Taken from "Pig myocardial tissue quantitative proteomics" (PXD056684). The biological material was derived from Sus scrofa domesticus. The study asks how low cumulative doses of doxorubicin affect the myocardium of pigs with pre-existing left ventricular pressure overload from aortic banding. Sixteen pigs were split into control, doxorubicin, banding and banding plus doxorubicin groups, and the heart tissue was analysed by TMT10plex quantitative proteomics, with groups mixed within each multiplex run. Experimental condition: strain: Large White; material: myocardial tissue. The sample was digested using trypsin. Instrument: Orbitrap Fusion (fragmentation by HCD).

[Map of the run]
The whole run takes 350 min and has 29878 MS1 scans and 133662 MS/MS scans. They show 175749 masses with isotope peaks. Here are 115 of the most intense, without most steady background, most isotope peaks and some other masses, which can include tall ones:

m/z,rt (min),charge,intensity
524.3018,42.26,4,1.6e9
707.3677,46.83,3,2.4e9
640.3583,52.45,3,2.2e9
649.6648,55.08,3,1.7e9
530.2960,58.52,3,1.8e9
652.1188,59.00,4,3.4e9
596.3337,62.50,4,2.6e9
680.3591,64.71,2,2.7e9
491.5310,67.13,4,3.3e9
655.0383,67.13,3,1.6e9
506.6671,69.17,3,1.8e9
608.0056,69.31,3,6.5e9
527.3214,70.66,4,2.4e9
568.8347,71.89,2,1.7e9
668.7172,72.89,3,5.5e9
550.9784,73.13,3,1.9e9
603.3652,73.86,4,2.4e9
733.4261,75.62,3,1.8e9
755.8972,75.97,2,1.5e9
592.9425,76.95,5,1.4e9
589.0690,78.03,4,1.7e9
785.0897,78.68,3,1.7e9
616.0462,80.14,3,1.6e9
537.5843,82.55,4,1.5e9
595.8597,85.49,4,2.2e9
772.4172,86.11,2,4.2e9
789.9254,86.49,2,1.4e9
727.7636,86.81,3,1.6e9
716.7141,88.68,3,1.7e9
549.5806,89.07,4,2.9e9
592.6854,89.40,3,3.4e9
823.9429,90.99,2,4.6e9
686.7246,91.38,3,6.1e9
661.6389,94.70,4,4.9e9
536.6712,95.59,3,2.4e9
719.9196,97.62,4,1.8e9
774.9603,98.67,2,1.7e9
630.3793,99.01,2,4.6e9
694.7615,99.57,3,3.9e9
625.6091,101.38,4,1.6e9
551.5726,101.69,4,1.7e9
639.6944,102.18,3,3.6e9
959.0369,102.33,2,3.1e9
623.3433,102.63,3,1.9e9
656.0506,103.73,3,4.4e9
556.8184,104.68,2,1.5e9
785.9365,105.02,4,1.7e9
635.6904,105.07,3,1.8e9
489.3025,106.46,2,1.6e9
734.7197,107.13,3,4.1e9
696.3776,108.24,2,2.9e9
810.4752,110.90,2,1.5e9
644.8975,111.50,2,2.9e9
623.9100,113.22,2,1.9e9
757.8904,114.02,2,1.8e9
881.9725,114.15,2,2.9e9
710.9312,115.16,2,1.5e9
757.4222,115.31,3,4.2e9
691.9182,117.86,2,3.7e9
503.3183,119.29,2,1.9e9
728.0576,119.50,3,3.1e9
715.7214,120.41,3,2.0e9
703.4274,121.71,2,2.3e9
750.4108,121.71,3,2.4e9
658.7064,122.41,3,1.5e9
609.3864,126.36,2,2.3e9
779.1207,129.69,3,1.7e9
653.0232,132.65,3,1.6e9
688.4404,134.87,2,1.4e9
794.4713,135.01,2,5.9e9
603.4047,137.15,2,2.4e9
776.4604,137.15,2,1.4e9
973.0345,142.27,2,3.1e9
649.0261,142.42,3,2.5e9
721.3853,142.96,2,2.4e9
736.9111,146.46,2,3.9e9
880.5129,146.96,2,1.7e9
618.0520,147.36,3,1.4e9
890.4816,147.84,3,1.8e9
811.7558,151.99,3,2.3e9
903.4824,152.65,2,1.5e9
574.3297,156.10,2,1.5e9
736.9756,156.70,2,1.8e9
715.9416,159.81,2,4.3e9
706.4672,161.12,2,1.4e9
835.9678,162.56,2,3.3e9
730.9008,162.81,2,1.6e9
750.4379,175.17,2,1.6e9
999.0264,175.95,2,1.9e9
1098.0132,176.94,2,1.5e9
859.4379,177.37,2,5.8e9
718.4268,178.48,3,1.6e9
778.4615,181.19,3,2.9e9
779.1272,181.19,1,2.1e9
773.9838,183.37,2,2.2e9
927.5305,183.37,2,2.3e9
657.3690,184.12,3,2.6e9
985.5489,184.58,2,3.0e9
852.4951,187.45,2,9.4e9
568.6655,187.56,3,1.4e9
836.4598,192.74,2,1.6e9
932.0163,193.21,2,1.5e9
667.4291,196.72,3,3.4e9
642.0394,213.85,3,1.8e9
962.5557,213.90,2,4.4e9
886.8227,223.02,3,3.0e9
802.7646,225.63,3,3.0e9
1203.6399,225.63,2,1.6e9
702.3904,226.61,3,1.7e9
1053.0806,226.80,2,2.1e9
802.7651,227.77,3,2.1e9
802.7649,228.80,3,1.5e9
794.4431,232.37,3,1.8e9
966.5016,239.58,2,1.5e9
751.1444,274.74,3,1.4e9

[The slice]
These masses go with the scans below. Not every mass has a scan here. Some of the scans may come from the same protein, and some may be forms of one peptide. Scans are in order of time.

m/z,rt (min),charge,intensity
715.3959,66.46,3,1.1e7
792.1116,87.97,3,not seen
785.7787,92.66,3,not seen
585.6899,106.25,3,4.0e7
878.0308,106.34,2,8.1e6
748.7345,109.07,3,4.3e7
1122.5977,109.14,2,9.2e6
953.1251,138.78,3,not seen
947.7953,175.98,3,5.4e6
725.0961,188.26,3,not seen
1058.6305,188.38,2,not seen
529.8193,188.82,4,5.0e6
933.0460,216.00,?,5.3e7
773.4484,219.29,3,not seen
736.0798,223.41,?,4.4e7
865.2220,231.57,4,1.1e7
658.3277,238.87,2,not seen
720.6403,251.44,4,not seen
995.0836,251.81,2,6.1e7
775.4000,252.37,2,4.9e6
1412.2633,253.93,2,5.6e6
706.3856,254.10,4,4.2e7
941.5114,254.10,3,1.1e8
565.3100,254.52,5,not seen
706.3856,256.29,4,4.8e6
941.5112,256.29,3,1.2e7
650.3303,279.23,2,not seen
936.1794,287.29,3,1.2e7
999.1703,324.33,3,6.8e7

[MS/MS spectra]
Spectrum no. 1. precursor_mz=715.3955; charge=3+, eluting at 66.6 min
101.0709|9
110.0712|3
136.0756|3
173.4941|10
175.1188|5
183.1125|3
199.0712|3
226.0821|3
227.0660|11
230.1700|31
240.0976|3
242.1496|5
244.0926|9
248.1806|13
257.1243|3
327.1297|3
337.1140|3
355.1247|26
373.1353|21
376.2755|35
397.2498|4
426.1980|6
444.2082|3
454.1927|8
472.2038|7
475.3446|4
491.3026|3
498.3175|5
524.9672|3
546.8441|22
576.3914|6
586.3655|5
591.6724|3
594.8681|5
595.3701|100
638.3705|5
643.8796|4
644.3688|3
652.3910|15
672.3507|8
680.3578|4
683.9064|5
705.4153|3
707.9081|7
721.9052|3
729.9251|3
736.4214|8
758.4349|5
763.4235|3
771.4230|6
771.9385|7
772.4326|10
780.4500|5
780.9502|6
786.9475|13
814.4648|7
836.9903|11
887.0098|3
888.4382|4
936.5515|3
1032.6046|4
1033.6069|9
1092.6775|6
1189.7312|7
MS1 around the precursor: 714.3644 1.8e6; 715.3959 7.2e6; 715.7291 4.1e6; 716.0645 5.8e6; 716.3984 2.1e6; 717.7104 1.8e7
Putative IDs: {"EDQVLQQNPPK[TMT6plex]FDK[TMT6plex]": "high"}
Fragment ions:
- 376.2755: y_1
- 491.3026: y_2
- 638.3705: y_3
- 498.3175: y_4++
- 1092.6775: y_5
- 546.8441: y_5++
- 1189.7312: y_6
- 595.3701: y_6++
- 652.3910: y_7++
- 780.4500: y_9++
- 836.9903: y_10++
- 373.1353: b_3
- 472.2038: b_4
- 586.3655: y_6-H2O++
- 643.8796: y_7-NH3++
- 707.9081: y_8-NH3++
- 771.9385: y_9-NH3++
- 227.0660: b_2-H2O
- 355.1247: b_3-H2O
- 454.1927: b_4-H2O
- 444.2082: a_4
- 242.1496: int LQ
- 244.0926: int DQ
- 257.1243: int QQ
- 814.4648: int PPK[TMT6plex]FD
- 101.0709: Q immonium
- 230.1700: cleaved tag
- 780.9502: y_9++ isotope

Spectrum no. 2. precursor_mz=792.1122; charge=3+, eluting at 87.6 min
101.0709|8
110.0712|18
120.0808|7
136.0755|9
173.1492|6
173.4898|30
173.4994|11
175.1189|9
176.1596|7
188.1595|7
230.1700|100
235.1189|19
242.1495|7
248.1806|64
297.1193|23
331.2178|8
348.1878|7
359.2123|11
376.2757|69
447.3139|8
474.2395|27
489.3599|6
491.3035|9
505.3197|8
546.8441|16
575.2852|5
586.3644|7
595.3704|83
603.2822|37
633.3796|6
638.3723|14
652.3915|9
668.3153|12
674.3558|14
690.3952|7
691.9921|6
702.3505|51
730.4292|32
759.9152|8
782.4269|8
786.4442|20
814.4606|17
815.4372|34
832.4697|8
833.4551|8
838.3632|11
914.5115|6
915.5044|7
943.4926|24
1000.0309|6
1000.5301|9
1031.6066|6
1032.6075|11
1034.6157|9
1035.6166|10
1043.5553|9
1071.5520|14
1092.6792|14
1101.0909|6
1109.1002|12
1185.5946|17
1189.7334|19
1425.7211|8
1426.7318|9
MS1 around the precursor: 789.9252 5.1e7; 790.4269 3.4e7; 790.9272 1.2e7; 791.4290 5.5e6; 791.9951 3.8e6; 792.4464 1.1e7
Compared with scan 1, the neutral mass is about 230.15 Da heavier. Shared peaks include scan 1's y_1, y_2, y_3, y_5, y_5++, y_6, y_6++ and y_7++. Shifted by that mass: scan 1's b_3 to 603.2822, b_4 to 702.3505.
Putative IDs: {"[TMT6plex]-EDQ[Deamidated]VLQQNPPK[TMT6plex]FDK[TMT6plex]": "high"}
Fragment ions:
- 376.2757: y_1
- 491.3035: y_2
- 638.3723: y_3
- 1092.6792: y_5
- 546.8441: y_5++
- 1189.7334: y_6
- 595.3704: y_6++
- 652.3915: y_7++
- 359.2123: b_1
- 474.2395: b_2
- 603.2822: b_3
- 702.3505: b_4
- 815.4372: b_5
- 943.4926: b_6
- 1071.5520: b_7
- 1185.5946: b_8
- 1000.0309: b_13++
- 586.3644: y_6-H2O++
- 331.2178: a_1
- 575.2852: a_3
- 674.3558: a_4
- 915.5044: a_6
- 1043.5553: a_7
- 786.4442: prec-NH3+++
- 242.1495: int LQ
- 814.4606: int PPK[TMT6plex]FD
- 101.0709: Q immonium
- 120.0808: F immonium
- 230.1700: cleaved tag
- 1000.5301: b_13++ isotope

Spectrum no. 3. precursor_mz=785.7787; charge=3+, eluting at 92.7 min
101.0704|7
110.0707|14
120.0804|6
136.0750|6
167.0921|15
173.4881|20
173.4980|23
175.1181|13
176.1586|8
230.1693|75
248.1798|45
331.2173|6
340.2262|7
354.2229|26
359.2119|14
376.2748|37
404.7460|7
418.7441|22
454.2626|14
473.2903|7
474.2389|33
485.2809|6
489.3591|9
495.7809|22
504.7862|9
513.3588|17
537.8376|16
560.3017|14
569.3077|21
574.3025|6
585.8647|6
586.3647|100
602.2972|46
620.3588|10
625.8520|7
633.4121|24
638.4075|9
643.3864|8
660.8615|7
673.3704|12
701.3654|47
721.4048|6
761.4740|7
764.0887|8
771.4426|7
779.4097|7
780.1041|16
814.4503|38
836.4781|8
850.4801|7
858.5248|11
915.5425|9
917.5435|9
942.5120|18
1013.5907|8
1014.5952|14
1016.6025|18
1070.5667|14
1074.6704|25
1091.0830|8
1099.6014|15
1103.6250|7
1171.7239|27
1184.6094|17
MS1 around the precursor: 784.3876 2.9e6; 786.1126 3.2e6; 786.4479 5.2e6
Compared with scan 2, this peptide measures about 19.00 Da lighter. The peaks in common include that scan's b_1, b_2 and y_1.
Putative IDs: {"[TMT6plex]-EDQVLQQNPPK[TMT6plex]FD[Dehydrated]K[TMT6plex]": "fairly high"}
Fragment ions:
- 376.2748: y_1
- 473.2903: y_2
- 620.3588: y_3
- 1074.6704: y_5
- 537.8376: y_5++
- 1171.7239: y_6
- 586.3647: y_6++
- 643.3864: y_7++
- 771.4426: y_9++
- 359.2119: b_1
- 474.2389: b_2
- 602.2972: b_3
- 701.3654: b_4
- 814.4503: b_5
- 942.5120: b_6
- 1070.5667: b_7
- 1184.6094: b_8
- 331.2173: a_1
- 574.3025: a_3
- 673.3704: a_4
- 780.1041: prec-NH3+++
- 101.0704: Q immonium
- 120.0804: F immonium
- 230.1693: cleaved tag

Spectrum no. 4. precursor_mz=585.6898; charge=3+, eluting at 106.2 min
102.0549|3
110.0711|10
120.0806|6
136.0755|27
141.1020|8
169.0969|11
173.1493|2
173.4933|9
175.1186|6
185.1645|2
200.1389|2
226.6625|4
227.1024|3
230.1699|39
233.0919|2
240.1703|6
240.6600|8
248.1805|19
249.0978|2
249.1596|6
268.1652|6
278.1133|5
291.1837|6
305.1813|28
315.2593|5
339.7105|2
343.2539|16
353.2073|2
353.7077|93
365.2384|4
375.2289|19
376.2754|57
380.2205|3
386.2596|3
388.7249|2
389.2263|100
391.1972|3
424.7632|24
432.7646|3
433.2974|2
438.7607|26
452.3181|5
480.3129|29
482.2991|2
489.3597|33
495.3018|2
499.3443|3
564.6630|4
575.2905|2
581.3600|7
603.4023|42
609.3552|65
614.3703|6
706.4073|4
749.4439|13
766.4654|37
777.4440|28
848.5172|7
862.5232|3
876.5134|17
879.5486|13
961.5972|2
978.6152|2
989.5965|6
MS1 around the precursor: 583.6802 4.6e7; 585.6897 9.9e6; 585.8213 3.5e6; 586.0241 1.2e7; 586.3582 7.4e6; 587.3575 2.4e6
Putative IDs: {"[TMT6plex]-LHEPAVLYNLK[TMT6plex]": "high"}
Fragment ions:
- 376.2754: y_1
- 489.3597: y_2
- 603.4023: y_3
- 766.4654: y_4
- 879.5486: y_5
- 978.6152: y_6
- 343.2539: b_1
- 480.3129: b_2
- 240.6600: b_2++
- 609.3552: b_3
- 305.1813: b_3++
- 706.4073: b_4
- 353.7077: b_4++
- 777.4440: b_5
- 389.2263: b_5++
- 876.5134: b_6
- 438.7607: b_6++
- 989.5965: b_7
- 495.3018: b_7++
- 749.4439: y_4-NH3
- 862.5232: y_5-NH3
- 961.5972: y_6-NH3
- 380.2205: b_5-H2O++
- 315.2593: a_1
- 452.3181: a_2
- 581.3600: a_3
- 848.5172: a_6
- 141.1020: int PA-CO
- 169.0969: int PA
- 227.1024: int EP
- 268.1652: int PAV
- 278.1133: int YN
- 391.1972: int LYN
- 102.0549: E immonium
- 110.0711: H immonium
- 136.0755: Y immonium
- 230.1699: cleaved tag

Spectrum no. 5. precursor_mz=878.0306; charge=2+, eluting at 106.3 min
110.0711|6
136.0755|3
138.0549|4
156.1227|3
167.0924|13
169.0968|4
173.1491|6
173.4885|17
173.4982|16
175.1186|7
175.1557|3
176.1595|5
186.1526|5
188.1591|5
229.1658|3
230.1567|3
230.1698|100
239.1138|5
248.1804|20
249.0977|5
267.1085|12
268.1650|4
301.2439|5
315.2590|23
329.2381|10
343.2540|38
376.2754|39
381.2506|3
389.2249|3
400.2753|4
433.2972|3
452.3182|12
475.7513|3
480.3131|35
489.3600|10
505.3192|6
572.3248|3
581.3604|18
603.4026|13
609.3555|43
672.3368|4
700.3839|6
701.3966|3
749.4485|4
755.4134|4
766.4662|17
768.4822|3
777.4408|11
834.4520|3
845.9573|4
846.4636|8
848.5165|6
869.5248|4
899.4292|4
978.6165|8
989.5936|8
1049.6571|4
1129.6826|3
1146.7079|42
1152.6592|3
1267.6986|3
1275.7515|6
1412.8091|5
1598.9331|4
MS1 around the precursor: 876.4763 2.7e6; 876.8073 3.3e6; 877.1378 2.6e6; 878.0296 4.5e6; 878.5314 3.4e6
The same neutral mass as scan 4, in a different charge state and at about the same time. The peaks in common include that scan's b_5, b_5++, b_7, y_1, y_2, y_3, y_4 and y_6.
Putative IDs: {"[TMT6plex]-LHEPAVLYNLK[TMT6plex]": "high"}
Fragment ions:
- 376.2754: y_1
- 489.3600: y_2
- 603.4026: y_3
- 766.4662: y_4
- 978.6165: y_6
- 1049.6571: y_7
- 1146.7079: y_8
- 1275.7515: y_9
- 1412.8091: y_10
- 343.2540: b_1
- 480.3131: b_2
- 609.3555: b_3
- 777.4408: b_5
- 389.2249: b_5++
- 989.5936: b_7
- 1152.6592: b_8
- 1129.6826: y_8-NH3
- 315.2590: a_1
- 452.3182: a_2
- 581.3604: a_3
- 749.4485: a_5
- 869.5248: prec-NH3++
- 169.0968: int PA
- 239.1138: int HE-CO
- 249.0977: int HE-H2O
- 267.1085: int HE
- 268.1650: int PAV
- 381.2506: int PAVL
- 110.0711: H immonium
- 136.0755: Y immonium
- 230.1698: cleaved tag

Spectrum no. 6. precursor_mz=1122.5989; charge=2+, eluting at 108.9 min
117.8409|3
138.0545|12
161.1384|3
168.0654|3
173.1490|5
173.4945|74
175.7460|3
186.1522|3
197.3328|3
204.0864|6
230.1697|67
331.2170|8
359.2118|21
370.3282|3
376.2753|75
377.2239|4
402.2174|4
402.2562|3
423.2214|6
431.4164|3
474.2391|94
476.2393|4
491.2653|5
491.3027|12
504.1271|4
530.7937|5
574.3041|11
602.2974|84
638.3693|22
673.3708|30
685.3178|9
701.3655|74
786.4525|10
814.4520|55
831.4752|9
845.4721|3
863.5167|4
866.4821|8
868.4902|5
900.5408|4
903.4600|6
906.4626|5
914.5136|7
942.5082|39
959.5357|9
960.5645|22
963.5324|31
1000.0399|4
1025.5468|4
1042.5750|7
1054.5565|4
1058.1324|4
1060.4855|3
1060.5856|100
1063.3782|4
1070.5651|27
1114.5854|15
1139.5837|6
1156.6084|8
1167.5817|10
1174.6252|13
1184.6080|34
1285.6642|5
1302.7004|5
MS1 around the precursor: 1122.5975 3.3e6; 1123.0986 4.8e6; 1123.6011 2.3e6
Relative to scan 1, the neutral mass is about 100.02 Da heavier. Recurring here: scan 1's y_1, y_2 and y_3.
Putative IDs: {"[TMT6plex]-EDQVLQQNPPK[Succinyl]FDK[TMT6plex]": "fairly high"}
Fragment ions:
- 376.2753: y_1
- 491.3027: y_2
- 638.3693: y_3
- 866.4821: y_4
- 963.5324: y_5
- 1060.5856: y_6
- 1174.6252: y_7
- 359.2118: b_1
- 474.2391: b_2
- 602.2974: b_3
- 701.3655: b_4
- 814.4520: b_5
- 942.5082: b_6
- 1070.5651: b_7
- 1184.6080: b_8
- 1042.5750: y_6-H2O
- 1156.6084: y_7-H2O
- 1285.6642: y_8-NH3
- 1167.5817: b_8-NH3
- 331.2170: a_1
- 574.3041: a_3
- 673.3708: a_4
- 786.4525: a_5
- 914.5136: a_6
- 423.2214: int PPK[Succinyl]
- 685.3178: int PPK[Succinyl]FD
- 230.1697: cleaved tag

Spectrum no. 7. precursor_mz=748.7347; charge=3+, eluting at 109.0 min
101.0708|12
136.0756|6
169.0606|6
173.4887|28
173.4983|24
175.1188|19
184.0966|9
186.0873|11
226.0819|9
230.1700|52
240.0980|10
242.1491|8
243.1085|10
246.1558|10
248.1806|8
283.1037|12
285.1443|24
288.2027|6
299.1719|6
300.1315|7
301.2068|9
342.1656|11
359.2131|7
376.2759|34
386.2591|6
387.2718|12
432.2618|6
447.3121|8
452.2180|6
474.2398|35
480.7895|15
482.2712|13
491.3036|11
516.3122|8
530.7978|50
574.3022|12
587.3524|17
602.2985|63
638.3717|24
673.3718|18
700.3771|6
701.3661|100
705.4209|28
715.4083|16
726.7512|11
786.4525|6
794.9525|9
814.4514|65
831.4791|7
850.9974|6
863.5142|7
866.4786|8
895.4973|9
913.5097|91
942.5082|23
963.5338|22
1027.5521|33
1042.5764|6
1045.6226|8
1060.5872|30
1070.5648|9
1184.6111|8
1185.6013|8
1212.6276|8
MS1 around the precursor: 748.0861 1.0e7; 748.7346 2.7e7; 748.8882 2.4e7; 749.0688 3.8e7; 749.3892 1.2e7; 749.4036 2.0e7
The same neutral mass as scan 6, at another charge and at about the same time. Recurring here: that scan's b_7, b_8, y_1, y_2, y_3, y_4, y_5 and y_6.
Putative IDs: {"[TMT6plex]-EDQVLQQNPPK[Succinyl]FDK[TMT6plex]": "fairly high"}
Fragment ions:
- 376.2759: y_1
- 491.3036: y_2
- 246.1558: y_2++
- 638.3717: y_3
- 866.4786: y_4
- 963.5338: y_5
- 482.2712: y_5++
- 1060.5872: y_6
- 530.7978: y_6++
- 359.2131: b_1
- 474.2398: b_2
- 602.2985: b_3
- 701.3661: b_4
- 814.4514: b_5
- 942.5082: b_6
- 1070.5648: b_7
- 1184.6111: b_8
- 1042.5764: y_6-H2O
- 574.3022: a_3
- 673.3718: a_4
- 786.4525: a_5
- 242.1491: int LQ
- 243.1085: int QN
- 101.0708: Q immonium
- 230.1700: cleaved tag

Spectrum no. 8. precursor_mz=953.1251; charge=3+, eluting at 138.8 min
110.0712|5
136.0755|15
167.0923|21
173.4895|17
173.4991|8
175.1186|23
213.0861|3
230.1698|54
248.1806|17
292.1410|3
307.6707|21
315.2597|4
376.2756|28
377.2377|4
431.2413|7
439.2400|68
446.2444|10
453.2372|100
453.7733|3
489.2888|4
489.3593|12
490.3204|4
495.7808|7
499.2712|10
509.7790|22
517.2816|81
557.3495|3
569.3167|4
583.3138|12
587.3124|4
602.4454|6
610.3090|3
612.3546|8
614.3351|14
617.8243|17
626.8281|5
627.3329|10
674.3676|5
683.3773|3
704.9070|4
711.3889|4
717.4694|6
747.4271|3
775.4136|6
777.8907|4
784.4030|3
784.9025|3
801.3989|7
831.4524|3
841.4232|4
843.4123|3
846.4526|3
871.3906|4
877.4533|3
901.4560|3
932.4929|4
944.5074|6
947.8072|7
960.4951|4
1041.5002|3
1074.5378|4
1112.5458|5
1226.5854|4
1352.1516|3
Putative IDs: {"[TMT6plex]-SEAPPH[Carbamidomethyl]IFSISDNAYQYM[Oxidation]LTDR": "fairly high"}
Fragment ions:
- 175.1186: y_1
- 446.2444: b_2
- 517.2816: b_3
- 614.3351: b_4
- 711.3889: b_5
- 453.2372: b_6++
- 509.7790: b_7++
- 583.3138: b_8++
- 626.8281: b_9++
- 683.3773: b_10++
- 784.4030: b_12++
- 841.4232: b_13++
- 587.3124: y_5-CH4SO
- 1041.5002: y_8-CH4SO
- 1226.5854: y_10-CH4SO
- 499.2712: b_3-H2O
- 617.8243: b_9-H2O++
- 674.3676: b_10-H2O++
- 489.2888: a_3
- 292.1410: int PH[Carbamidomethyl]
- 110.0712: H immonium
- 136.0755: Y immonium
- 230.1698: cleaved tag
- 784.9025: b_12++ isotope

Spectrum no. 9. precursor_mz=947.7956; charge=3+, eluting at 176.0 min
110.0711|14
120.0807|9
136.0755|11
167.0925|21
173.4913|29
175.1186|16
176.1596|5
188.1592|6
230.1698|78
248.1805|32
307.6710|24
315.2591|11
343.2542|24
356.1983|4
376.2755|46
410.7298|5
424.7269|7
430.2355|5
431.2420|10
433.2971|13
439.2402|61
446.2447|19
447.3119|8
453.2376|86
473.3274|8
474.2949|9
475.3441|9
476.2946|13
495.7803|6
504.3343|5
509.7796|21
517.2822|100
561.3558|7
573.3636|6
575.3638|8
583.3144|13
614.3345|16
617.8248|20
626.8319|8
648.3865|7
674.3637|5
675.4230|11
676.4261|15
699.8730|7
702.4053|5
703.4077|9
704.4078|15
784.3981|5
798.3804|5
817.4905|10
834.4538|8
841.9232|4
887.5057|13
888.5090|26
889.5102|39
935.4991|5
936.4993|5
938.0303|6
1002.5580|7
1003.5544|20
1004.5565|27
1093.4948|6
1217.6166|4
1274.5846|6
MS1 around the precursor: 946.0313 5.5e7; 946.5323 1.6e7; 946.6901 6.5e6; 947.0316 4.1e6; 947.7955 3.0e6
Putative IDs: {"[TMT6plex]-SEAPPH[Carbamidomethyl]IFSISDNAYQYMLTDR": "low"}
Fragment ions:
- 175.1186: y_1
- 798.3804: y_6
- 1274.5846: y_10
- 446.2447: b_2
- 517.2822: b_3
- 614.3345: b_4
- 453.2376: b_6++
- 509.7796: b_7++
- 583.3144: b_8++
- 626.8319: b_9++
- 784.3981: b_12++
- 617.8248: b_9-H2O++
- 674.3637: b_10-H2O++
- 110.0711: H immonium
- 120.0807: F immonium
- 136.0755: Y immonium
- 230.1698: cleaved tag

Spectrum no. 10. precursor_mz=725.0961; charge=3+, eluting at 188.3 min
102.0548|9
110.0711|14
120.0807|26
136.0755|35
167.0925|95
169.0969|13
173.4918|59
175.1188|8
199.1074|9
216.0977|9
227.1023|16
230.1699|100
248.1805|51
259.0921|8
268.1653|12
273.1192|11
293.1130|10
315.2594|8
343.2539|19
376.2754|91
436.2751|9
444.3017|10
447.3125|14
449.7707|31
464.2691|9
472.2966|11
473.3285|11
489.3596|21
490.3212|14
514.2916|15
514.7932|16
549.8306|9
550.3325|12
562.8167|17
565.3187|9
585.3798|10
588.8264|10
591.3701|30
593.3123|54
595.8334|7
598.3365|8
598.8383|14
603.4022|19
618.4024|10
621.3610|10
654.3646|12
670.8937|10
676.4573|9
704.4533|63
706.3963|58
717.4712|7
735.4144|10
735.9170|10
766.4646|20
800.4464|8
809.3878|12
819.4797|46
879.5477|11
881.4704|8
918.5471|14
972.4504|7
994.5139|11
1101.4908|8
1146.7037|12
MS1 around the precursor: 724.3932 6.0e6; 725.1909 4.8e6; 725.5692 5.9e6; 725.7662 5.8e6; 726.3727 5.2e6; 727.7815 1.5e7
Against scan 4, this peptide measures about 418.22 Da heavier. The peaks in common include that scan's b_1, y_1, y_2, y_3, y_4 and y_5. Moved by the same mass, divided by the ion's charge: that scan's b_2++ to 449.7707 (b_5++ here), b_3++ to 514.2916 (b_6++ here), b_4++ to 562.8167 (b_7++ here), b_5++ to 598.3365 (b_8++ here).
Putative IDs: {"[TMT6plex]-LTFLH[Carbamidomethyl]EPAVLYNLK[TMT6plex]": "fairly high"}
Fragment ions:
- 376.2754: y_1
- 489.3596: y_2
- 603.4022: y_3
- 766.4646: y_4
- 879.5477: y_5
- 1146.7037: y_8
- 735.4144: y_10++
- 343.2539: b_1
- 444.3017: b_2
- 591.3701: b_3
- 704.4533: b_4
- 449.7707: b_5++
- 514.2916: b_6++
- 562.8167: b_7++
- 598.3365: b_8++
- 315.2594: a_1
- 676.4573: a_4
- 268.1653: int PAV
- 102.0548: E immonium
- 110.0711: H immonium
- 120.0807: F immonium
- 136.0755: Y immonium
- 230.1699: cleaved tag
- 514.7932: b_6++ isotope
- 735.9170: y_10++ isotope

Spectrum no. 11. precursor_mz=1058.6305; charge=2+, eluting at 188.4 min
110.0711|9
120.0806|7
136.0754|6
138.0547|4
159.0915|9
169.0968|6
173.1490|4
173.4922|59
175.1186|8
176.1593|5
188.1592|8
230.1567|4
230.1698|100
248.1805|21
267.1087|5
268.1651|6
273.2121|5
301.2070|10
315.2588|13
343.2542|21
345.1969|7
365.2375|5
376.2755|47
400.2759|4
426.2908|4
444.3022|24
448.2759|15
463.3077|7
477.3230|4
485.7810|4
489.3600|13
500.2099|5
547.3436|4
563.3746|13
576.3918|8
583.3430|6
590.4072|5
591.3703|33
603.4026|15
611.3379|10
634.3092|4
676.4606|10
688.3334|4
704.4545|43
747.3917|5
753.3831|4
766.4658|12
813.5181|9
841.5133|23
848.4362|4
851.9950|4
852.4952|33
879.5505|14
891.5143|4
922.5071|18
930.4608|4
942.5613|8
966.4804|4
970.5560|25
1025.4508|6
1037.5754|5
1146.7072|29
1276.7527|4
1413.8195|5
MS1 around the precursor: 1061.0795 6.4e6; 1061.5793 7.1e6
Against scan 10, this peptide measures about 57.02 Da lighter. Recurring here: scan 10's b_3, b_4, y_1, y_2, y_3, y_4, y_5 and y_8.
Putative IDs: {"[TMT6plex]-LTFLHEPAVLYNLK[TMT6plex]": "high"}
Fragment ions:
- 376.2755: y_1
- 489.3600: y_2
- 603.4026: y_3
- 766.4658: y_4
- 879.5505: y_5
- 1146.7072: y_8
- 343.2542: b_1
- 444.3022: b_2
- 591.3703: b_3
- 704.4545: b_4
- 841.5133: b_5
- 970.5560: b_6
- 426.2908: b_2-H2O
- 315.2588: a_1
- 563.3746: a_3
- 676.4606: a_4
- 813.5181: a_5
- 942.5613: a_6
- 169.0968: int PA
- 267.1087: int HE
- 268.1651: int PAV
- 110.0711: H immonium
- 120.0806: F immonium
- 136.0754: Y immonium
- 230.1698: cleaved tag

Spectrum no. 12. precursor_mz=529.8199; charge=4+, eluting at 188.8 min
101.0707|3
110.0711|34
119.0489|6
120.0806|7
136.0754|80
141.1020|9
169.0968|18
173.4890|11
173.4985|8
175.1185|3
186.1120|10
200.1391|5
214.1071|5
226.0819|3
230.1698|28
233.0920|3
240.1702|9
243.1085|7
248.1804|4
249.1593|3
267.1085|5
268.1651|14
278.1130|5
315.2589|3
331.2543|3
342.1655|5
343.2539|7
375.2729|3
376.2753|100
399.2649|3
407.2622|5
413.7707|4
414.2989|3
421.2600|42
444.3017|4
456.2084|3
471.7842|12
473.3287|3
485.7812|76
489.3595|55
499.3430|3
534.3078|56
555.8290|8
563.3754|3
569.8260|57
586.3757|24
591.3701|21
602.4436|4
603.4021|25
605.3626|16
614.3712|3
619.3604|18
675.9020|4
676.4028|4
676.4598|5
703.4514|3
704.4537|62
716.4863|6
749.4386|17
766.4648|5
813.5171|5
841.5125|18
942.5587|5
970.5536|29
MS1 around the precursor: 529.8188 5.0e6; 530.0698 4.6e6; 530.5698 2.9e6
The same neutral mass as scan 11, at another charge and at about the same time. The peaks in common include scan 11's b_3, b_4, b_5, b_6, y_1, y_2, y_3 and y_4.
Putative IDs: {"[TMT6plex]-LTFLHEPAVLYNLK[TMT6plex]": "high"}
Fragment ions:
- 376.2753: y_1
- 489.3595: y_2
- 603.4021: y_3
- 766.4648: y_4
- 343.2539: b_1
- 444.3017: b_2
- 591.3701: b_3
- 704.4537: b_4
- 841.5125: b_5
- 421.2600: b_5++
- 970.5536: b_6
- 485.7812: b_6++
- 534.3078: b_7++
- 569.8260: b_8++
- 619.3604: b_9++
- 675.9020: b_10++
- 586.3757: y_3-NH3
- 749.4386: y_4-NH3
- 315.2589: a_1
- 563.3754: a_3
- 676.4598: a_4
- 813.5171: a_5
- 942.5587: a_6
- 141.1020: int PA-CO
- 169.0968: int PA
- 267.1085: int HE
- 268.1651: int PAV
- 278.1130: int YN
- 110.0711: H immonium
- 120.0806: F immonium
- 136.0754: Y immonium
- 230.1698: cleaved tag
- 676.4028: b_10++ isotope

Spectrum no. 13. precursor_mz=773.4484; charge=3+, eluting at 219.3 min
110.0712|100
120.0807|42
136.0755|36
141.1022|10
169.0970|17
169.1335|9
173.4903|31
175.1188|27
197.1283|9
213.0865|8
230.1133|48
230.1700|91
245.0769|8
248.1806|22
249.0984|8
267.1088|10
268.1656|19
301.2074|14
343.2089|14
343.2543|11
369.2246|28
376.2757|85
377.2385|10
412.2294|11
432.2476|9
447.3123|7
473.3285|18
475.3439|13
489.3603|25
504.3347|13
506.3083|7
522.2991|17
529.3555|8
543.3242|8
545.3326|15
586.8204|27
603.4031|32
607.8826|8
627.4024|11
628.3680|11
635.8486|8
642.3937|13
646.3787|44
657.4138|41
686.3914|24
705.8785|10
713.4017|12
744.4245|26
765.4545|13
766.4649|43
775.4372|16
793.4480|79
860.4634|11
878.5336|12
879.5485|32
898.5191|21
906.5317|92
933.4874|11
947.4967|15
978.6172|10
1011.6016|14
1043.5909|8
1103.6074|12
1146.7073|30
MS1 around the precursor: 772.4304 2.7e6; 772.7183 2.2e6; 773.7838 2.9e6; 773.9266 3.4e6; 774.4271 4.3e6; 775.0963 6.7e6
Relative to scan 10, this peptide measures about 145.06 Da heavier. Recurring here: that scan's y_1, y_2, y_3, y_4, y_5 and y_8. Moved by the same mass, divided by the ion's charge: that scan's b_5++ to 522.2991 (b_7++ here), b_6++ to 586.8204 (b_8++ here).
Putative IDs: {"[TMT6plex]-AMLTFLHEPAVLYNLK[TMT6plex]": "high"}
Fragment ions:
- 376.2757: y_1
- 489.3603: y_2
- 603.4031: y_3
- 766.4649: y_4
- 879.5485: y_5
- 978.6172: y_6
- 1146.7073: y_8
- 301.2074: b_1
- 432.2476: b_2
- 545.3326: b_3
- 646.3787: b_4
- 793.4480: b_5
- 906.5317: b_6
- 1043.5909: b_7
- 522.2991: b_7++
- 586.8204: b_8++
- 628.3680: b_4-H2O
- 775.4372: b_5-H2O
- 765.4545: a_5
- 878.5336: a_6
- 141.1022: int PA-CO
- 169.0970: int PA
- 249.0984: int HE-H2O
- 267.1088: int HE
- 268.1656: int PAV
- 110.0712: H immonium
- 120.0807: F immonium
- 136.0755: Y immonium
- 230.1700: cleaved tag

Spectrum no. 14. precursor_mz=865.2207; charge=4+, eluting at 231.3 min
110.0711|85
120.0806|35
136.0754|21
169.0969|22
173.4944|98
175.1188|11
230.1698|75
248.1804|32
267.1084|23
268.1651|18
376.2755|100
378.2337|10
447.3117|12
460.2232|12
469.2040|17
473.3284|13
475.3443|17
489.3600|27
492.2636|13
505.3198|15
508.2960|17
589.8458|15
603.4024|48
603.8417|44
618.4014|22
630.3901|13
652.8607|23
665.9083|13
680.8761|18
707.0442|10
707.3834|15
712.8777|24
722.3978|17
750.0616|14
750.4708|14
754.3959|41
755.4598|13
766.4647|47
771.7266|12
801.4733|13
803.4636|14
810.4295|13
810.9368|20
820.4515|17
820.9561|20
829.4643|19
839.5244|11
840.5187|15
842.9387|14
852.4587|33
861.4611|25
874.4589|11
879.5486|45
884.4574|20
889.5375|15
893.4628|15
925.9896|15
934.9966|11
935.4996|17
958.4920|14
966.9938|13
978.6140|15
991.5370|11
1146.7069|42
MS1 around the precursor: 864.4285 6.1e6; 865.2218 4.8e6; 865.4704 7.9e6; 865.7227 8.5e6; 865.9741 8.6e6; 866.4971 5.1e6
Relative to scan 13, this peptide measures about 1139.53 Da heavier. Recurring here: that scan's y_1, y_2, y_3, y_4, y_5, y_6 and y_8.
Putative IDs: {"[TMT6plex]-FDK[TMT6plex]IEDM[Oxidation]AM[Oxidation]LTFLHEPAVLYNLK[TMT6plex]": "high"}
Fragment ions:
- 376.2755: y_1
- 489.3600: y_2
- 603.4024: y_3
- 766.4647: y_4
- 879.5486: y_5
- 978.6140: y_6
- 1146.7069: y_8
- 492.2636: b_2
- 603.8417: b_6++
- 712.8777: b_8++
- 842.9387: b_10++
- 893.4628: b_11++
- 966.9938: b_12++
- 884.4574: b_11-H2O++
- 169.0969: int PA
- 267.1084: int HE
- 268.1651: int PAV
- 110.0711: H immonium
- 120.0806: F immonium
- 136.0754: Y immonium
- 230.1698: cleaved tag

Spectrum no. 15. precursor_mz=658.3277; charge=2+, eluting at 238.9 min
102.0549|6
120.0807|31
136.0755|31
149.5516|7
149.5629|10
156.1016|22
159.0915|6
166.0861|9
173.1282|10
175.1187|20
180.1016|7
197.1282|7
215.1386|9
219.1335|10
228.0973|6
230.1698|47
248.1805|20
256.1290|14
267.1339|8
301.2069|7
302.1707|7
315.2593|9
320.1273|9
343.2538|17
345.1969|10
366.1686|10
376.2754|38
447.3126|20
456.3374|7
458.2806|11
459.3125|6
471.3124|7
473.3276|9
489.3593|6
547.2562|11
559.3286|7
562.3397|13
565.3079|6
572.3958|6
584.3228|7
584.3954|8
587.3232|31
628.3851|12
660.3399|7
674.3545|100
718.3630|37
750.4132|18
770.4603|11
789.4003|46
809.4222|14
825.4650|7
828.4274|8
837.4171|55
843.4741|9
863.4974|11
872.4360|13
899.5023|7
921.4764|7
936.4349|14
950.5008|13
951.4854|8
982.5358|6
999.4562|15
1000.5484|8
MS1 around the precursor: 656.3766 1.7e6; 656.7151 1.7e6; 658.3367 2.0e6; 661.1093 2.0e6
Putative IDs: {"[TMT6plex]-IEDMAM[Oxidation]LTF": "high"}
Fragment ions:
- 166.0861: y_1
- 267.1339: y_2
- 343.2538: b_1
- 587.3232: b_3
- 718.3630: b_4
- 789.4003: b_5
- 936.4349: b_6
- 872.4360: b_6-CH4SO
- 315.2593: a_1
- 559.3286: a_3
- 102.0549: E immonium
- 120.0807: F immonium
- 230.1698: cleaved tag

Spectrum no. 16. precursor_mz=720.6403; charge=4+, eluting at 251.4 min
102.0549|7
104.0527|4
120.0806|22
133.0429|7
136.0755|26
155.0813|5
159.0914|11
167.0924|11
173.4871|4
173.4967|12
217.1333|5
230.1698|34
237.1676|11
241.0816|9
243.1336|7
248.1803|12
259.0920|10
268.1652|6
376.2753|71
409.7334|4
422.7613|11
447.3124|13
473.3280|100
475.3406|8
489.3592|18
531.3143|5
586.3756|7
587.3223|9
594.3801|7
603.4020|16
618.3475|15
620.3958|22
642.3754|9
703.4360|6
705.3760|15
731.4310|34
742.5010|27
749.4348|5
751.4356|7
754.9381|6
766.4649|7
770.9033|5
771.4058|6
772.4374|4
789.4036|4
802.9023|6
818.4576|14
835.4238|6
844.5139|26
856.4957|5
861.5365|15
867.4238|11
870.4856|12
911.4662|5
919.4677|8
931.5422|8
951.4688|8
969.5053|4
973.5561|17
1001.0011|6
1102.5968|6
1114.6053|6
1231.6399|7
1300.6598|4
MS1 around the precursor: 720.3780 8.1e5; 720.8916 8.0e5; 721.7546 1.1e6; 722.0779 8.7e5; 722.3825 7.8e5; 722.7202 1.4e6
Against scan 14, the neutral mass is about 578.32 Da lighter. Recurring here: that scan's y_1, y_2, y_3 and y_4.
Putative IDs: {"[TMT6plex]-IEDMAM[Oxidation]LTFLH[Carbamidomethyl]EPAVLYNLK[TMT6plex]": "low", "[TMT6plex]-IEDM[Oxidation]AMLTFLH[Carbamidomethyl]EPAVLYNLK[TMT6plex]": "very low"}
Too few site-determining ions to place the modification firmly.
Fragment ions under the best match:
- 376.2753: y_1
- 489.3592: y_2
- 603.4020: y_3
- 766.4649: y_4
- 587.3223: b_3
- 789.4036: b_5
- 802.9023: b_11++
- 867.4238: b_12++
- 951.4688: b_14++
- 1001.0011: b_15++
- 586.3756: y_3-NH3
- 749.4348: y_4-NH3
- 856.4957: y_12-H2O++
- 268.1652: int PAV
- 102.0549: E immonium
- 104.0527: M immonium
- 120.0806: F immonium
- 136.0755: Y immonium
- 230.1698: cleaved tag

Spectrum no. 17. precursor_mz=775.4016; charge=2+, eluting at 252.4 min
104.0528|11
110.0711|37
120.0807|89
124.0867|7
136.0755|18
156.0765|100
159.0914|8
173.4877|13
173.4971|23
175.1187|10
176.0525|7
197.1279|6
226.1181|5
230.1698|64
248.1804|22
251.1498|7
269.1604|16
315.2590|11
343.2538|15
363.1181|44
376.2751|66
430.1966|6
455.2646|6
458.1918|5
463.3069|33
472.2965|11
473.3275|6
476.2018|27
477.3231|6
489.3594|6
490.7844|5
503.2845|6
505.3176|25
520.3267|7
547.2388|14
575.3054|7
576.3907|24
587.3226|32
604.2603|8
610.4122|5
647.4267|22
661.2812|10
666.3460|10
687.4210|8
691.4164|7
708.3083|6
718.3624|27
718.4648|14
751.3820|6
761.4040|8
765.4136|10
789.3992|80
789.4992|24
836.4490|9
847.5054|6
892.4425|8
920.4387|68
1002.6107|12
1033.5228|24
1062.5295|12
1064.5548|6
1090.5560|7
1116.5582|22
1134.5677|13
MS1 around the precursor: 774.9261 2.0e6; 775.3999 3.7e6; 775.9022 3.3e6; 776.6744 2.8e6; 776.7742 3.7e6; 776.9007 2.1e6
Against scan 15, the neutral mass is about 234.15 Da heavier. Shared peaks include scan 15's b_1, b_3, b_4 and b_5.
Putative IDs: {"[TMT6plex]-IEDMAMLTFLH": "high"}
Fragment ions:
- 156.0765: y_1
- 269.1604: y_2
- 761.4040: y_6
- 343.2538: b_1
- 472.2965: b_2
- 587.3226: b_3
- 718.3624: b_4
- 789.3992: b_5
- 920.4387: b_6
- 1033.5228: b_7
- 1134.5677: b_8
- 251.1498: y_2-H2O
- 1116.5582: b_8-H2O
- 315.2590: a_1
- 892.4425: a_6
- 104.0528: M immonium
- 110.0711: H immonium
- 120.0807: F immonium
- 230.1698: cleaved tag

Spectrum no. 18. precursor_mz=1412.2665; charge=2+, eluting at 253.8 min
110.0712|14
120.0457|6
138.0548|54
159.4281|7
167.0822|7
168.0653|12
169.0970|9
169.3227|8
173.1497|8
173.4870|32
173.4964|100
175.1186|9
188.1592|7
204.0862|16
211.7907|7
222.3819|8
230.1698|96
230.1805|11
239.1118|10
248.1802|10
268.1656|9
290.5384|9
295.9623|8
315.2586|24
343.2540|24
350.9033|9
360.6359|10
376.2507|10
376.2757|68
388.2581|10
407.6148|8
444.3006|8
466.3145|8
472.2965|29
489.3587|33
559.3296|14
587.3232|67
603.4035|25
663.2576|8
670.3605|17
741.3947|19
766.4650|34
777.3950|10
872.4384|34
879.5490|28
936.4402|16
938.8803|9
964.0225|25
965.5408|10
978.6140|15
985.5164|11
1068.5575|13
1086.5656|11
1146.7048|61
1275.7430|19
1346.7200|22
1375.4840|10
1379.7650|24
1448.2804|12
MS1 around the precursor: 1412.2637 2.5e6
Putative IDs: {"[TMT6plex]-IEDM[Oxidation]AMLTFLHEPAVLYNLK[TMT6plex] isolated at M+1": "low", "[TMT6plex]-IEDMAM[Oxidation]LTFLHEPAVLYNLK[TMT6plex] isolated at M+1": "low"}
Too few site-determining ions to place the modification firmly.
Fragment ions under the best match:
- 376.2757: y_1
- 489.3587: y_2
- 603.4035: y_3
- 766.4650: y_4
- 879.5490: y_5
- 978.6140: y_6
- 1146.7048: y_8
- 1275.7430: y_9
- 343.2540: b_1
- 472.2965: b_2
- 587.3232: b_3
- 936.4402: b_6
- 670.3605: b_4-CH4SO
- 741.3947: b_5-CH4SO
- 872.4384: b_6-CH4SO
- 985.5164: b_7-CH4SO
- 1086.5656: b_8-CH4SO
- 1346.7200: b_10-CH4SO
- 315.2586: a_1
- 444.3006: a_2
- 559.3296: a_3
- 1379.7650: prec-CH4SO++
- 268.1656: int PAV
- 110.0712: H immonium
- 230.1698: cleaved tag

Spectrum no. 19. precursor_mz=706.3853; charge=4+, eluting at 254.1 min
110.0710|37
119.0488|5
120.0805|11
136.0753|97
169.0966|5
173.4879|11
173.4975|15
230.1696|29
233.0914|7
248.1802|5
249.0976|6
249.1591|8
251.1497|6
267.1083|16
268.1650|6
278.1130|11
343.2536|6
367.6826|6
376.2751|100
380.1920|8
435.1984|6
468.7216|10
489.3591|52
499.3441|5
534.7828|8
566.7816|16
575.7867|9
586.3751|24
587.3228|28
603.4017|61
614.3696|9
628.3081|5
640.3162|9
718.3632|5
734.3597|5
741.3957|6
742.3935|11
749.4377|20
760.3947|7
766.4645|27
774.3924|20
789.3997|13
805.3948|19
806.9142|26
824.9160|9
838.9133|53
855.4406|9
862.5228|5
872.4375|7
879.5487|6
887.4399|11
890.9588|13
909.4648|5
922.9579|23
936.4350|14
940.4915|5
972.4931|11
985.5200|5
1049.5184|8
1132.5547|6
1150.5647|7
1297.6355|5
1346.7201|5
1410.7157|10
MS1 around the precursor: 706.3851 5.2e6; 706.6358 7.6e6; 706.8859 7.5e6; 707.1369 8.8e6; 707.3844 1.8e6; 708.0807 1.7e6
Relative to scan 14, the neutral mass is about 635.34 Da lighter. The peaks in common include that scan's y_1, y_2, y_3, y_4 and y_5.
Putative IDs: {"[TMT6plex]-IEDM[Oxidation]AMLTFLHEPAVLYNLK[TMT6plex]": "fairly high", "[TMT6plex]-IEDMAM[Oxidation]LTFLHEPAVLYNLK[TMT6plex]": "very low"}
Too few site-determining ions to place the modification firmly.
Fragment ions under the best match:
- 376.2751: y_1
- 489.3591: y_2
- 603.4017: y_3
- 766.4645: y_4
- 879.5487: y_5
- 343.2536: b_1
- 587.3228: b_3
- 734.3597: b_4
- 805.3948: b_5
- 936.4350: b_6
- 1049.5184: b_7
- 1150.5647: b_8
- 1297.6355: b_9
- 1410.7157: b_10
- 774.3924: b_11++
- 838.9133: b_12++
- 887.4399: b_13++
- 922.9579: b_14++
- 972.4931: b_15++
- 586.3751: y_3-NH3
- 749.4377: y_4-NH3
- 862.5228: y_5-NH3
- 741.3957: b_5-CH4SO
- 872.4375: b_6-CH4SO
- 985.5200: b_7-CH4SO
- 1132.5547: b_8-H2O
- 1346.7201: b_10-CH4SO
- 169.0966: int PA
- 249.0976: int HE-H2O
- 251.1497: int LH
- 267.1083: int HE
- 268.1650: int PAV
- 278.1130: int YN
- 380.1920: int LHE
- 435.1984: int HEPA
- 110.0710: H immonium
- 120.0805: F immonium
- 136.0753: Y immonium
- 230.1696: cleaved tag

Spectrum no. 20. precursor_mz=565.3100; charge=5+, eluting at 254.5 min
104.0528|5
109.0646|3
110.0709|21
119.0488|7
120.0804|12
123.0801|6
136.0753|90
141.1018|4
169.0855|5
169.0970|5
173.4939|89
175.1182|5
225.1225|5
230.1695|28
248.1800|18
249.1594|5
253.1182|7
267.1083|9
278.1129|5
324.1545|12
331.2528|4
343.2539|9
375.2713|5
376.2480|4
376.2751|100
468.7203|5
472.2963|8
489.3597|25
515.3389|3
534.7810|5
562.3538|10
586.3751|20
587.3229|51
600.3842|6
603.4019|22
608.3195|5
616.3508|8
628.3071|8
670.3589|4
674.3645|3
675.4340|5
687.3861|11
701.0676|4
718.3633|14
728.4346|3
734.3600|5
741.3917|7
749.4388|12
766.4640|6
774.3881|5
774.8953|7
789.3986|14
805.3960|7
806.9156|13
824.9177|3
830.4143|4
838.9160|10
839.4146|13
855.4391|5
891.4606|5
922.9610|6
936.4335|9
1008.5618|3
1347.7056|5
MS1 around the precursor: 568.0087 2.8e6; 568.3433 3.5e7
The same neutral mass as scan 19, in a different charge state and at about the same time. A modification may sit on another residue here, which would move the fragments between the two sites. Shared peaks include that scan's b_6, b_11++, b_12++, b_14++, y_1, y_2, y_3 and y_4.
Putative IDs: {"[TMT6plex]-IEDMAM[Oxidation]LTFLHEPAVLYNLK[TMT6plex]": "fairly high", "[TMT6plex]-IEDM[Oxidation]AMLTFLHEPAVLYNLK[TMT6plex]": "very low"}
Too few site-determining ions to place the modification firmly.
Fragment ions under the best match:
- 376.2751: y_1
- 489.3597: y_2
- 603.4019: y_3
- 766.4640: y_4
- 343.2539: b_1
- 472.2963: b_2
- 587.3229: b_3
- 718.3633: b_4
- 789.3986: b_5
- 936.4335: b_6
- 774.3881: b_11++
- 838.9160: b_12++
- 922.9610: b_14++
- 586.3751: y_3-NH3
- 749.4388: y_4-NH3
- 1008.5618: y_15-H2O++
- 141.1018: int PA-CO
- 169.0970: int PA
- 267.1083: int HE
- 278.1129: int YN
- 104.0528: M immonium
- 110.0709: H immonium
- 120.0804: F immonium
- 136.0753: Y immonium
- 230.1695: cleaved tag
- 774.8953: b_11++ isotope
- 839.4146: b_12++ isotope

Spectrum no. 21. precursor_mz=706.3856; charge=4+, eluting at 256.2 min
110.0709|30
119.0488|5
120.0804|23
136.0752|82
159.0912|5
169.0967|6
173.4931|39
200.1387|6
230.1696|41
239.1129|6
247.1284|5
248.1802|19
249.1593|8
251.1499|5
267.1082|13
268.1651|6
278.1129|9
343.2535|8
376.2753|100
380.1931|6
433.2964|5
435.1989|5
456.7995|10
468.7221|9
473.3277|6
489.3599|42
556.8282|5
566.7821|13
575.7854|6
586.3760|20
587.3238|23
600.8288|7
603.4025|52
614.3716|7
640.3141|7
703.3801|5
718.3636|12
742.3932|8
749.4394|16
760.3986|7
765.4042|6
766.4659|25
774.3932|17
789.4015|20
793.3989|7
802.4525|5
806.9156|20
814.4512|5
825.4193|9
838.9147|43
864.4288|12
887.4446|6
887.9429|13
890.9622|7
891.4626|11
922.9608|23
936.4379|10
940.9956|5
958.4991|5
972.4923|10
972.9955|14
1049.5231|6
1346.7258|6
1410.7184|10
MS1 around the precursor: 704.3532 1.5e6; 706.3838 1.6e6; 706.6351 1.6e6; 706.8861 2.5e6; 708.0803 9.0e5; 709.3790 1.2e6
Same neutral mass as scan 20, in a different charge state, but 2 min later. The peaks in common include scan 20's b_6, b_11++, b_12++, b_14++, y_1, y_2, y_3 and y_4.
Putative IDs: {"[TMT6plex]-IEDMAM[Oxidation]LTFLHEPAVLYNLK[TMT6plex]": "high"}
Fragment ions:
- 376.2753: y_1
- 489.3599: y_2
- 603.4025: y_3
- 766.4659: y_4
- 343.2535: b_1
- 587.3238: b_3
- 718.3636: b_4
- 789.4015: b_5
- 936.4379: b_6
- 1049.5231: b_7
- 1410.7184: b_10
- 774.3932: b_11++
- 838.9147: b_12++
- 887.4446: b_13++
- 922.9608: b_14++
- 972.4923: b_15++
- 586.3760: y_3-NH3
- 749.4394: y_4-NH3
- 1346.7258: b_10-CH4SO
- 169.0967: int PA
- 239.1129: int HE-CO
- 251.1499: int LH
- 267.1082: int HE
- 268.1651: int PAV
- 278.1129: int YN
- 380.1931: int LHE
- 435.1989: int HEPA
- 110.0709: H immonium
- 120.0804: F immonium
- 136.0752: Y immonium
- 230.1696: cleaved tag
- 887.9429: b_13++ isotope
- 972.9955: b_15++ isotope

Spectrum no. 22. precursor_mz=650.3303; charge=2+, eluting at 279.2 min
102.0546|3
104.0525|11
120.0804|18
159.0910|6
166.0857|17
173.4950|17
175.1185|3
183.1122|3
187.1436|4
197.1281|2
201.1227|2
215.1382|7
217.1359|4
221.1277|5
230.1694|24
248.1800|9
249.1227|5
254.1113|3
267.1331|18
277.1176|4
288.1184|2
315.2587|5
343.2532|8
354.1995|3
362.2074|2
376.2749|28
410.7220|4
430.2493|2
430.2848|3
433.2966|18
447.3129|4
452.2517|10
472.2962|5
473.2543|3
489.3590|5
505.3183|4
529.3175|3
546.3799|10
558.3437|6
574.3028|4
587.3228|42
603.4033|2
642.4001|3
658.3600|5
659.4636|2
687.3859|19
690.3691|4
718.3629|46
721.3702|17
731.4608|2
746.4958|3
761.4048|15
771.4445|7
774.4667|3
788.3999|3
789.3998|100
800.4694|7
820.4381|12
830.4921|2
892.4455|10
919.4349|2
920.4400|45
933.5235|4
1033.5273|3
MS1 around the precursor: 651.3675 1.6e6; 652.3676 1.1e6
Relative to scan 15, this peptide measures about 15.99 Da lighter. Shared peaks include that scan's b_1, b_3, b_4, b_5, y_1 and y_2. Shifted by that mass: scan 15's b_6 to 920.4400.
Putative IDs: {"[TMT6plex]-IEDMAMLTF": "high"}
Fragment ions:
- 166.0857: y_1
- 267.1331: y_2
- 343.2532: b_1
- 472.2962: b_2
- 587.3228: b_3
- 718.3629: b_4
- 789.3998: b_5
- 920.4400: b_6
- 1033.5273: b_7
- 249.1227: y_2-H2O
- 362.2074: y_3-H2O
- 315.2587: a_1
- 690.3691: a_4
- 761.4048: a_5
- 892.4455: a_6
- 187.1436: int LT-CO
- 197.1281: int LT-H2O
- 215.1382: int LT
- 102.0546: E immonium
- 104.0525: M immonium
- 120.0804: F immonium
- 230.1694: cleaved tag

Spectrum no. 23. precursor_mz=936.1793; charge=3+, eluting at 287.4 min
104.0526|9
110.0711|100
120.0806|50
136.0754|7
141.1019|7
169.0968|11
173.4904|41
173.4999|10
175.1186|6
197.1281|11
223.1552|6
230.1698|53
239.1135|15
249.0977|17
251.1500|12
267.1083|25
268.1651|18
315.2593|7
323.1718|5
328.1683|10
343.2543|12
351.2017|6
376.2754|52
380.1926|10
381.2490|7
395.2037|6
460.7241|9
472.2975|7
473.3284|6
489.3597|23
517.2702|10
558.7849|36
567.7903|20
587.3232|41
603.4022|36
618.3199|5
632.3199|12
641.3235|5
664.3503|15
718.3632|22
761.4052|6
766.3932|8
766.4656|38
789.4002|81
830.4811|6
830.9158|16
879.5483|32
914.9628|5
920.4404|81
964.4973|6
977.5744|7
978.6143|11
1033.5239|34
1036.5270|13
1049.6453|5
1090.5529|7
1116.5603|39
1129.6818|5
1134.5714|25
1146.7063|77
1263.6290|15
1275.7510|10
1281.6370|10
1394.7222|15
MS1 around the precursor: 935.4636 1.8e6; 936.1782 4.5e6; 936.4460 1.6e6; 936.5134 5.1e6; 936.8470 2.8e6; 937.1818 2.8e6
Relative to scan 19, this peptide measures about 16.00 Da lighter. Recurring here: scan 19's b_1, b_3, y_1, y_2, y_3, y_4 and y_5. Moved by the same mass: scan 19's b_4 to 718.3632, b_5 to 789.4002, b_6 to 920.4404, b_7 to 1033.5239, b_8 to 1134.5714.
Putative IDs: {"[TMT6plex]-IEDMAMLTFLHEPAVLYNLK[TMT6plex]": "high"}
Fragment ions:
- 376.2754: y_1
- 489.3597: y_2
- 603.4022: y_3
- 766.4656: y_4
- 879.5483: y_5
- 978.6143: y_6
- 1049.6453: y_7
- 1146.7063: y_8
- 1275.7510: y_9
- 343.2543: b_1
- 472.2975: b_2
- 587.3232: b_3
- 718.3632: b_4
- 789.4002: b_5
- 920.4404: b_6
- 1033.5239: b_7
- 1134.5714: b_8
- 1281.6370: b_9
- 1394.7222: b_10
- 766.3932: b_11++
- 830.9158: b_12++
- 914.9628: b_14++
- 964.4973: b_15++
- 1129.6818: y_8-NH3
- 1116.5603: b_8-H2O
- 1263.6290: b_9-H2O
- 315.2593: a_1
- 761.4052: a_5
- 141.1019: int PA-CO
- 169.0968: int PA
- 223.1552: int LH-CO
- 239.1135: int HE-CO
- 249.0977: int HE-H2O
- 251.1500: int LH
- 267.1083: int HE
- 268.1651: int PAV
- 380.1926: int LHE
- 381.2490: int PAVL
- 104.0526: M immonium
- 110.0711: H immonium
- 120.0806: F immonium
- 136.0754: Y immonium
- 230.1698: cleaved tag

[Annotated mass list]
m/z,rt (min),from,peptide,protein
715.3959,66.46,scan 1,EDQVLQQNPPK[TMT6plex]FDK[TMT6plex],MYH7
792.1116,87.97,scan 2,[TMT6plex]-EDQ[Deamidated]VLQQNPPK[TMT6plex]FDK[TMT6plex],MYH7
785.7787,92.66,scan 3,[TMT6plex]-EDQVLQQNPPK[TMT6plex]FD[Dehydrated]K[TMT6plex],MYH7
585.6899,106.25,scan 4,[TMT6plex]-LHEPAVLYNLK[TMT6plex],MYH7 (or a close relative)
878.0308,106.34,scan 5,[TMT6plex]-LHEPAVLYNLK[TMT6plex],MYH7 (or a close relative)
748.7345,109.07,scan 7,[TMT6plex]-EDQVLQQNPPK[Succinyl]FDK[TMT6plex],MYH7
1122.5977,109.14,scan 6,[TMT6plex]-EDQVLQQNPPK[Succinyl]FDK[TMT6plex],MYH7
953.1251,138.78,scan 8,[TMT6plex]-SEAPPH[Carbamidomethyl]IFSISDNAYQYM[Oxidation]LTDR,MYH7
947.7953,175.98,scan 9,[TMT6plex]-SEAPPH[Carbamidomethyl]IFSISDNAYQYMLTDR (only a guess),"MYH7, if the peptide is right"
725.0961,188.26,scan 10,[TMT6plex]-LTFLH[Carbamidomethyl]EPAVLYNLK[TMT6plex],MYH7
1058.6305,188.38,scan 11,[TMT6plex]-LTFLHEPAVLYNLK[TMT6plex],MYH7
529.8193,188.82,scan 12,[TMT6plex]-LTFLHEPAVLYNLK[TMT6plex],MYH7
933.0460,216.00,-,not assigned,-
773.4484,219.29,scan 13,[TMT6plex]-AMLTFLHEPAVLYNLK[TMT6plex],MYH7
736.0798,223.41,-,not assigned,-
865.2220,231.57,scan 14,[TMT6plex]-FDK[TMT6plex]IEDM[Oxidation]AM[Oxidation]LTFLHEPAVLYNLK[TMT6plex],MYH7
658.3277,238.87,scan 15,[TMT6plex]-IEDMAM[Oxidation]LTF,MYH7
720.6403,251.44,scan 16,[TMT6plex]-IEDMAM[Oxidation]LTFLH[Carbamidomethyl]EPAVLYNLK[TMT6plex] (uncertain),"MYH7, if the peptide is right"
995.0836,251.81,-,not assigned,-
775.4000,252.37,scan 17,[TMT6plex]-IEDMAMLTFLH,MYH7
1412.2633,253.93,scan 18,[TMT6plex]-IEDM[Oxidation]AMLTFLHEPAVLYNLK[TMT6plex] isolated at M+1 (site uncertain),MYH7
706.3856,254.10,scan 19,[TMT6plex]-IEDM[Oxidation]AMLTFLHEPAVLYNLK[TMT6plex] (site uncertain),MYH7
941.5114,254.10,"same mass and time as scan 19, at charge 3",[TMT6plex]-IEDM[Oxidation]AMLTFLHEPAVLYNLK[TMT6plex] (site uncertain),MYH7
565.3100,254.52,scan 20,[TMT6plex]-IEDMAM[Oxidation]LTFLHEPAVLYNLK[TMT6plex] (site uncertain),MYH7
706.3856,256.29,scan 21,[TMT6plex]-IEDMAM[Oxidation]LTFLHEPAVLYNLK[TMT6plex],MYH7
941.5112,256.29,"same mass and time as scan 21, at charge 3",[TMT6plex]-IEDMAM[Oxidation]LTFLHEPAVLYNLK[TMT6plex],MYH7
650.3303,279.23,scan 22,[TMT6plex]-IEDMAMLTF,MYH7
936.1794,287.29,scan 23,[TMT6plex]-IEDMAMLTFLHEPAVLYNLK[TMT6plex],MYH7
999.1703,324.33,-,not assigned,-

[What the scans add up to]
- Scans 1, 2, 3, 4, 5, 6, 7, 8, 10, 11, 12, 13, 14, 15, 17, 18, 19, 20, 21, 22 and 23: 9 peptides of Myosin-7 (MYH7, P79293). These scans cover residues 73-106 and 148-169 of its 1935 residues. 1 of the peptides could also come from a close relative. Scans 9 and 16 may belong here too.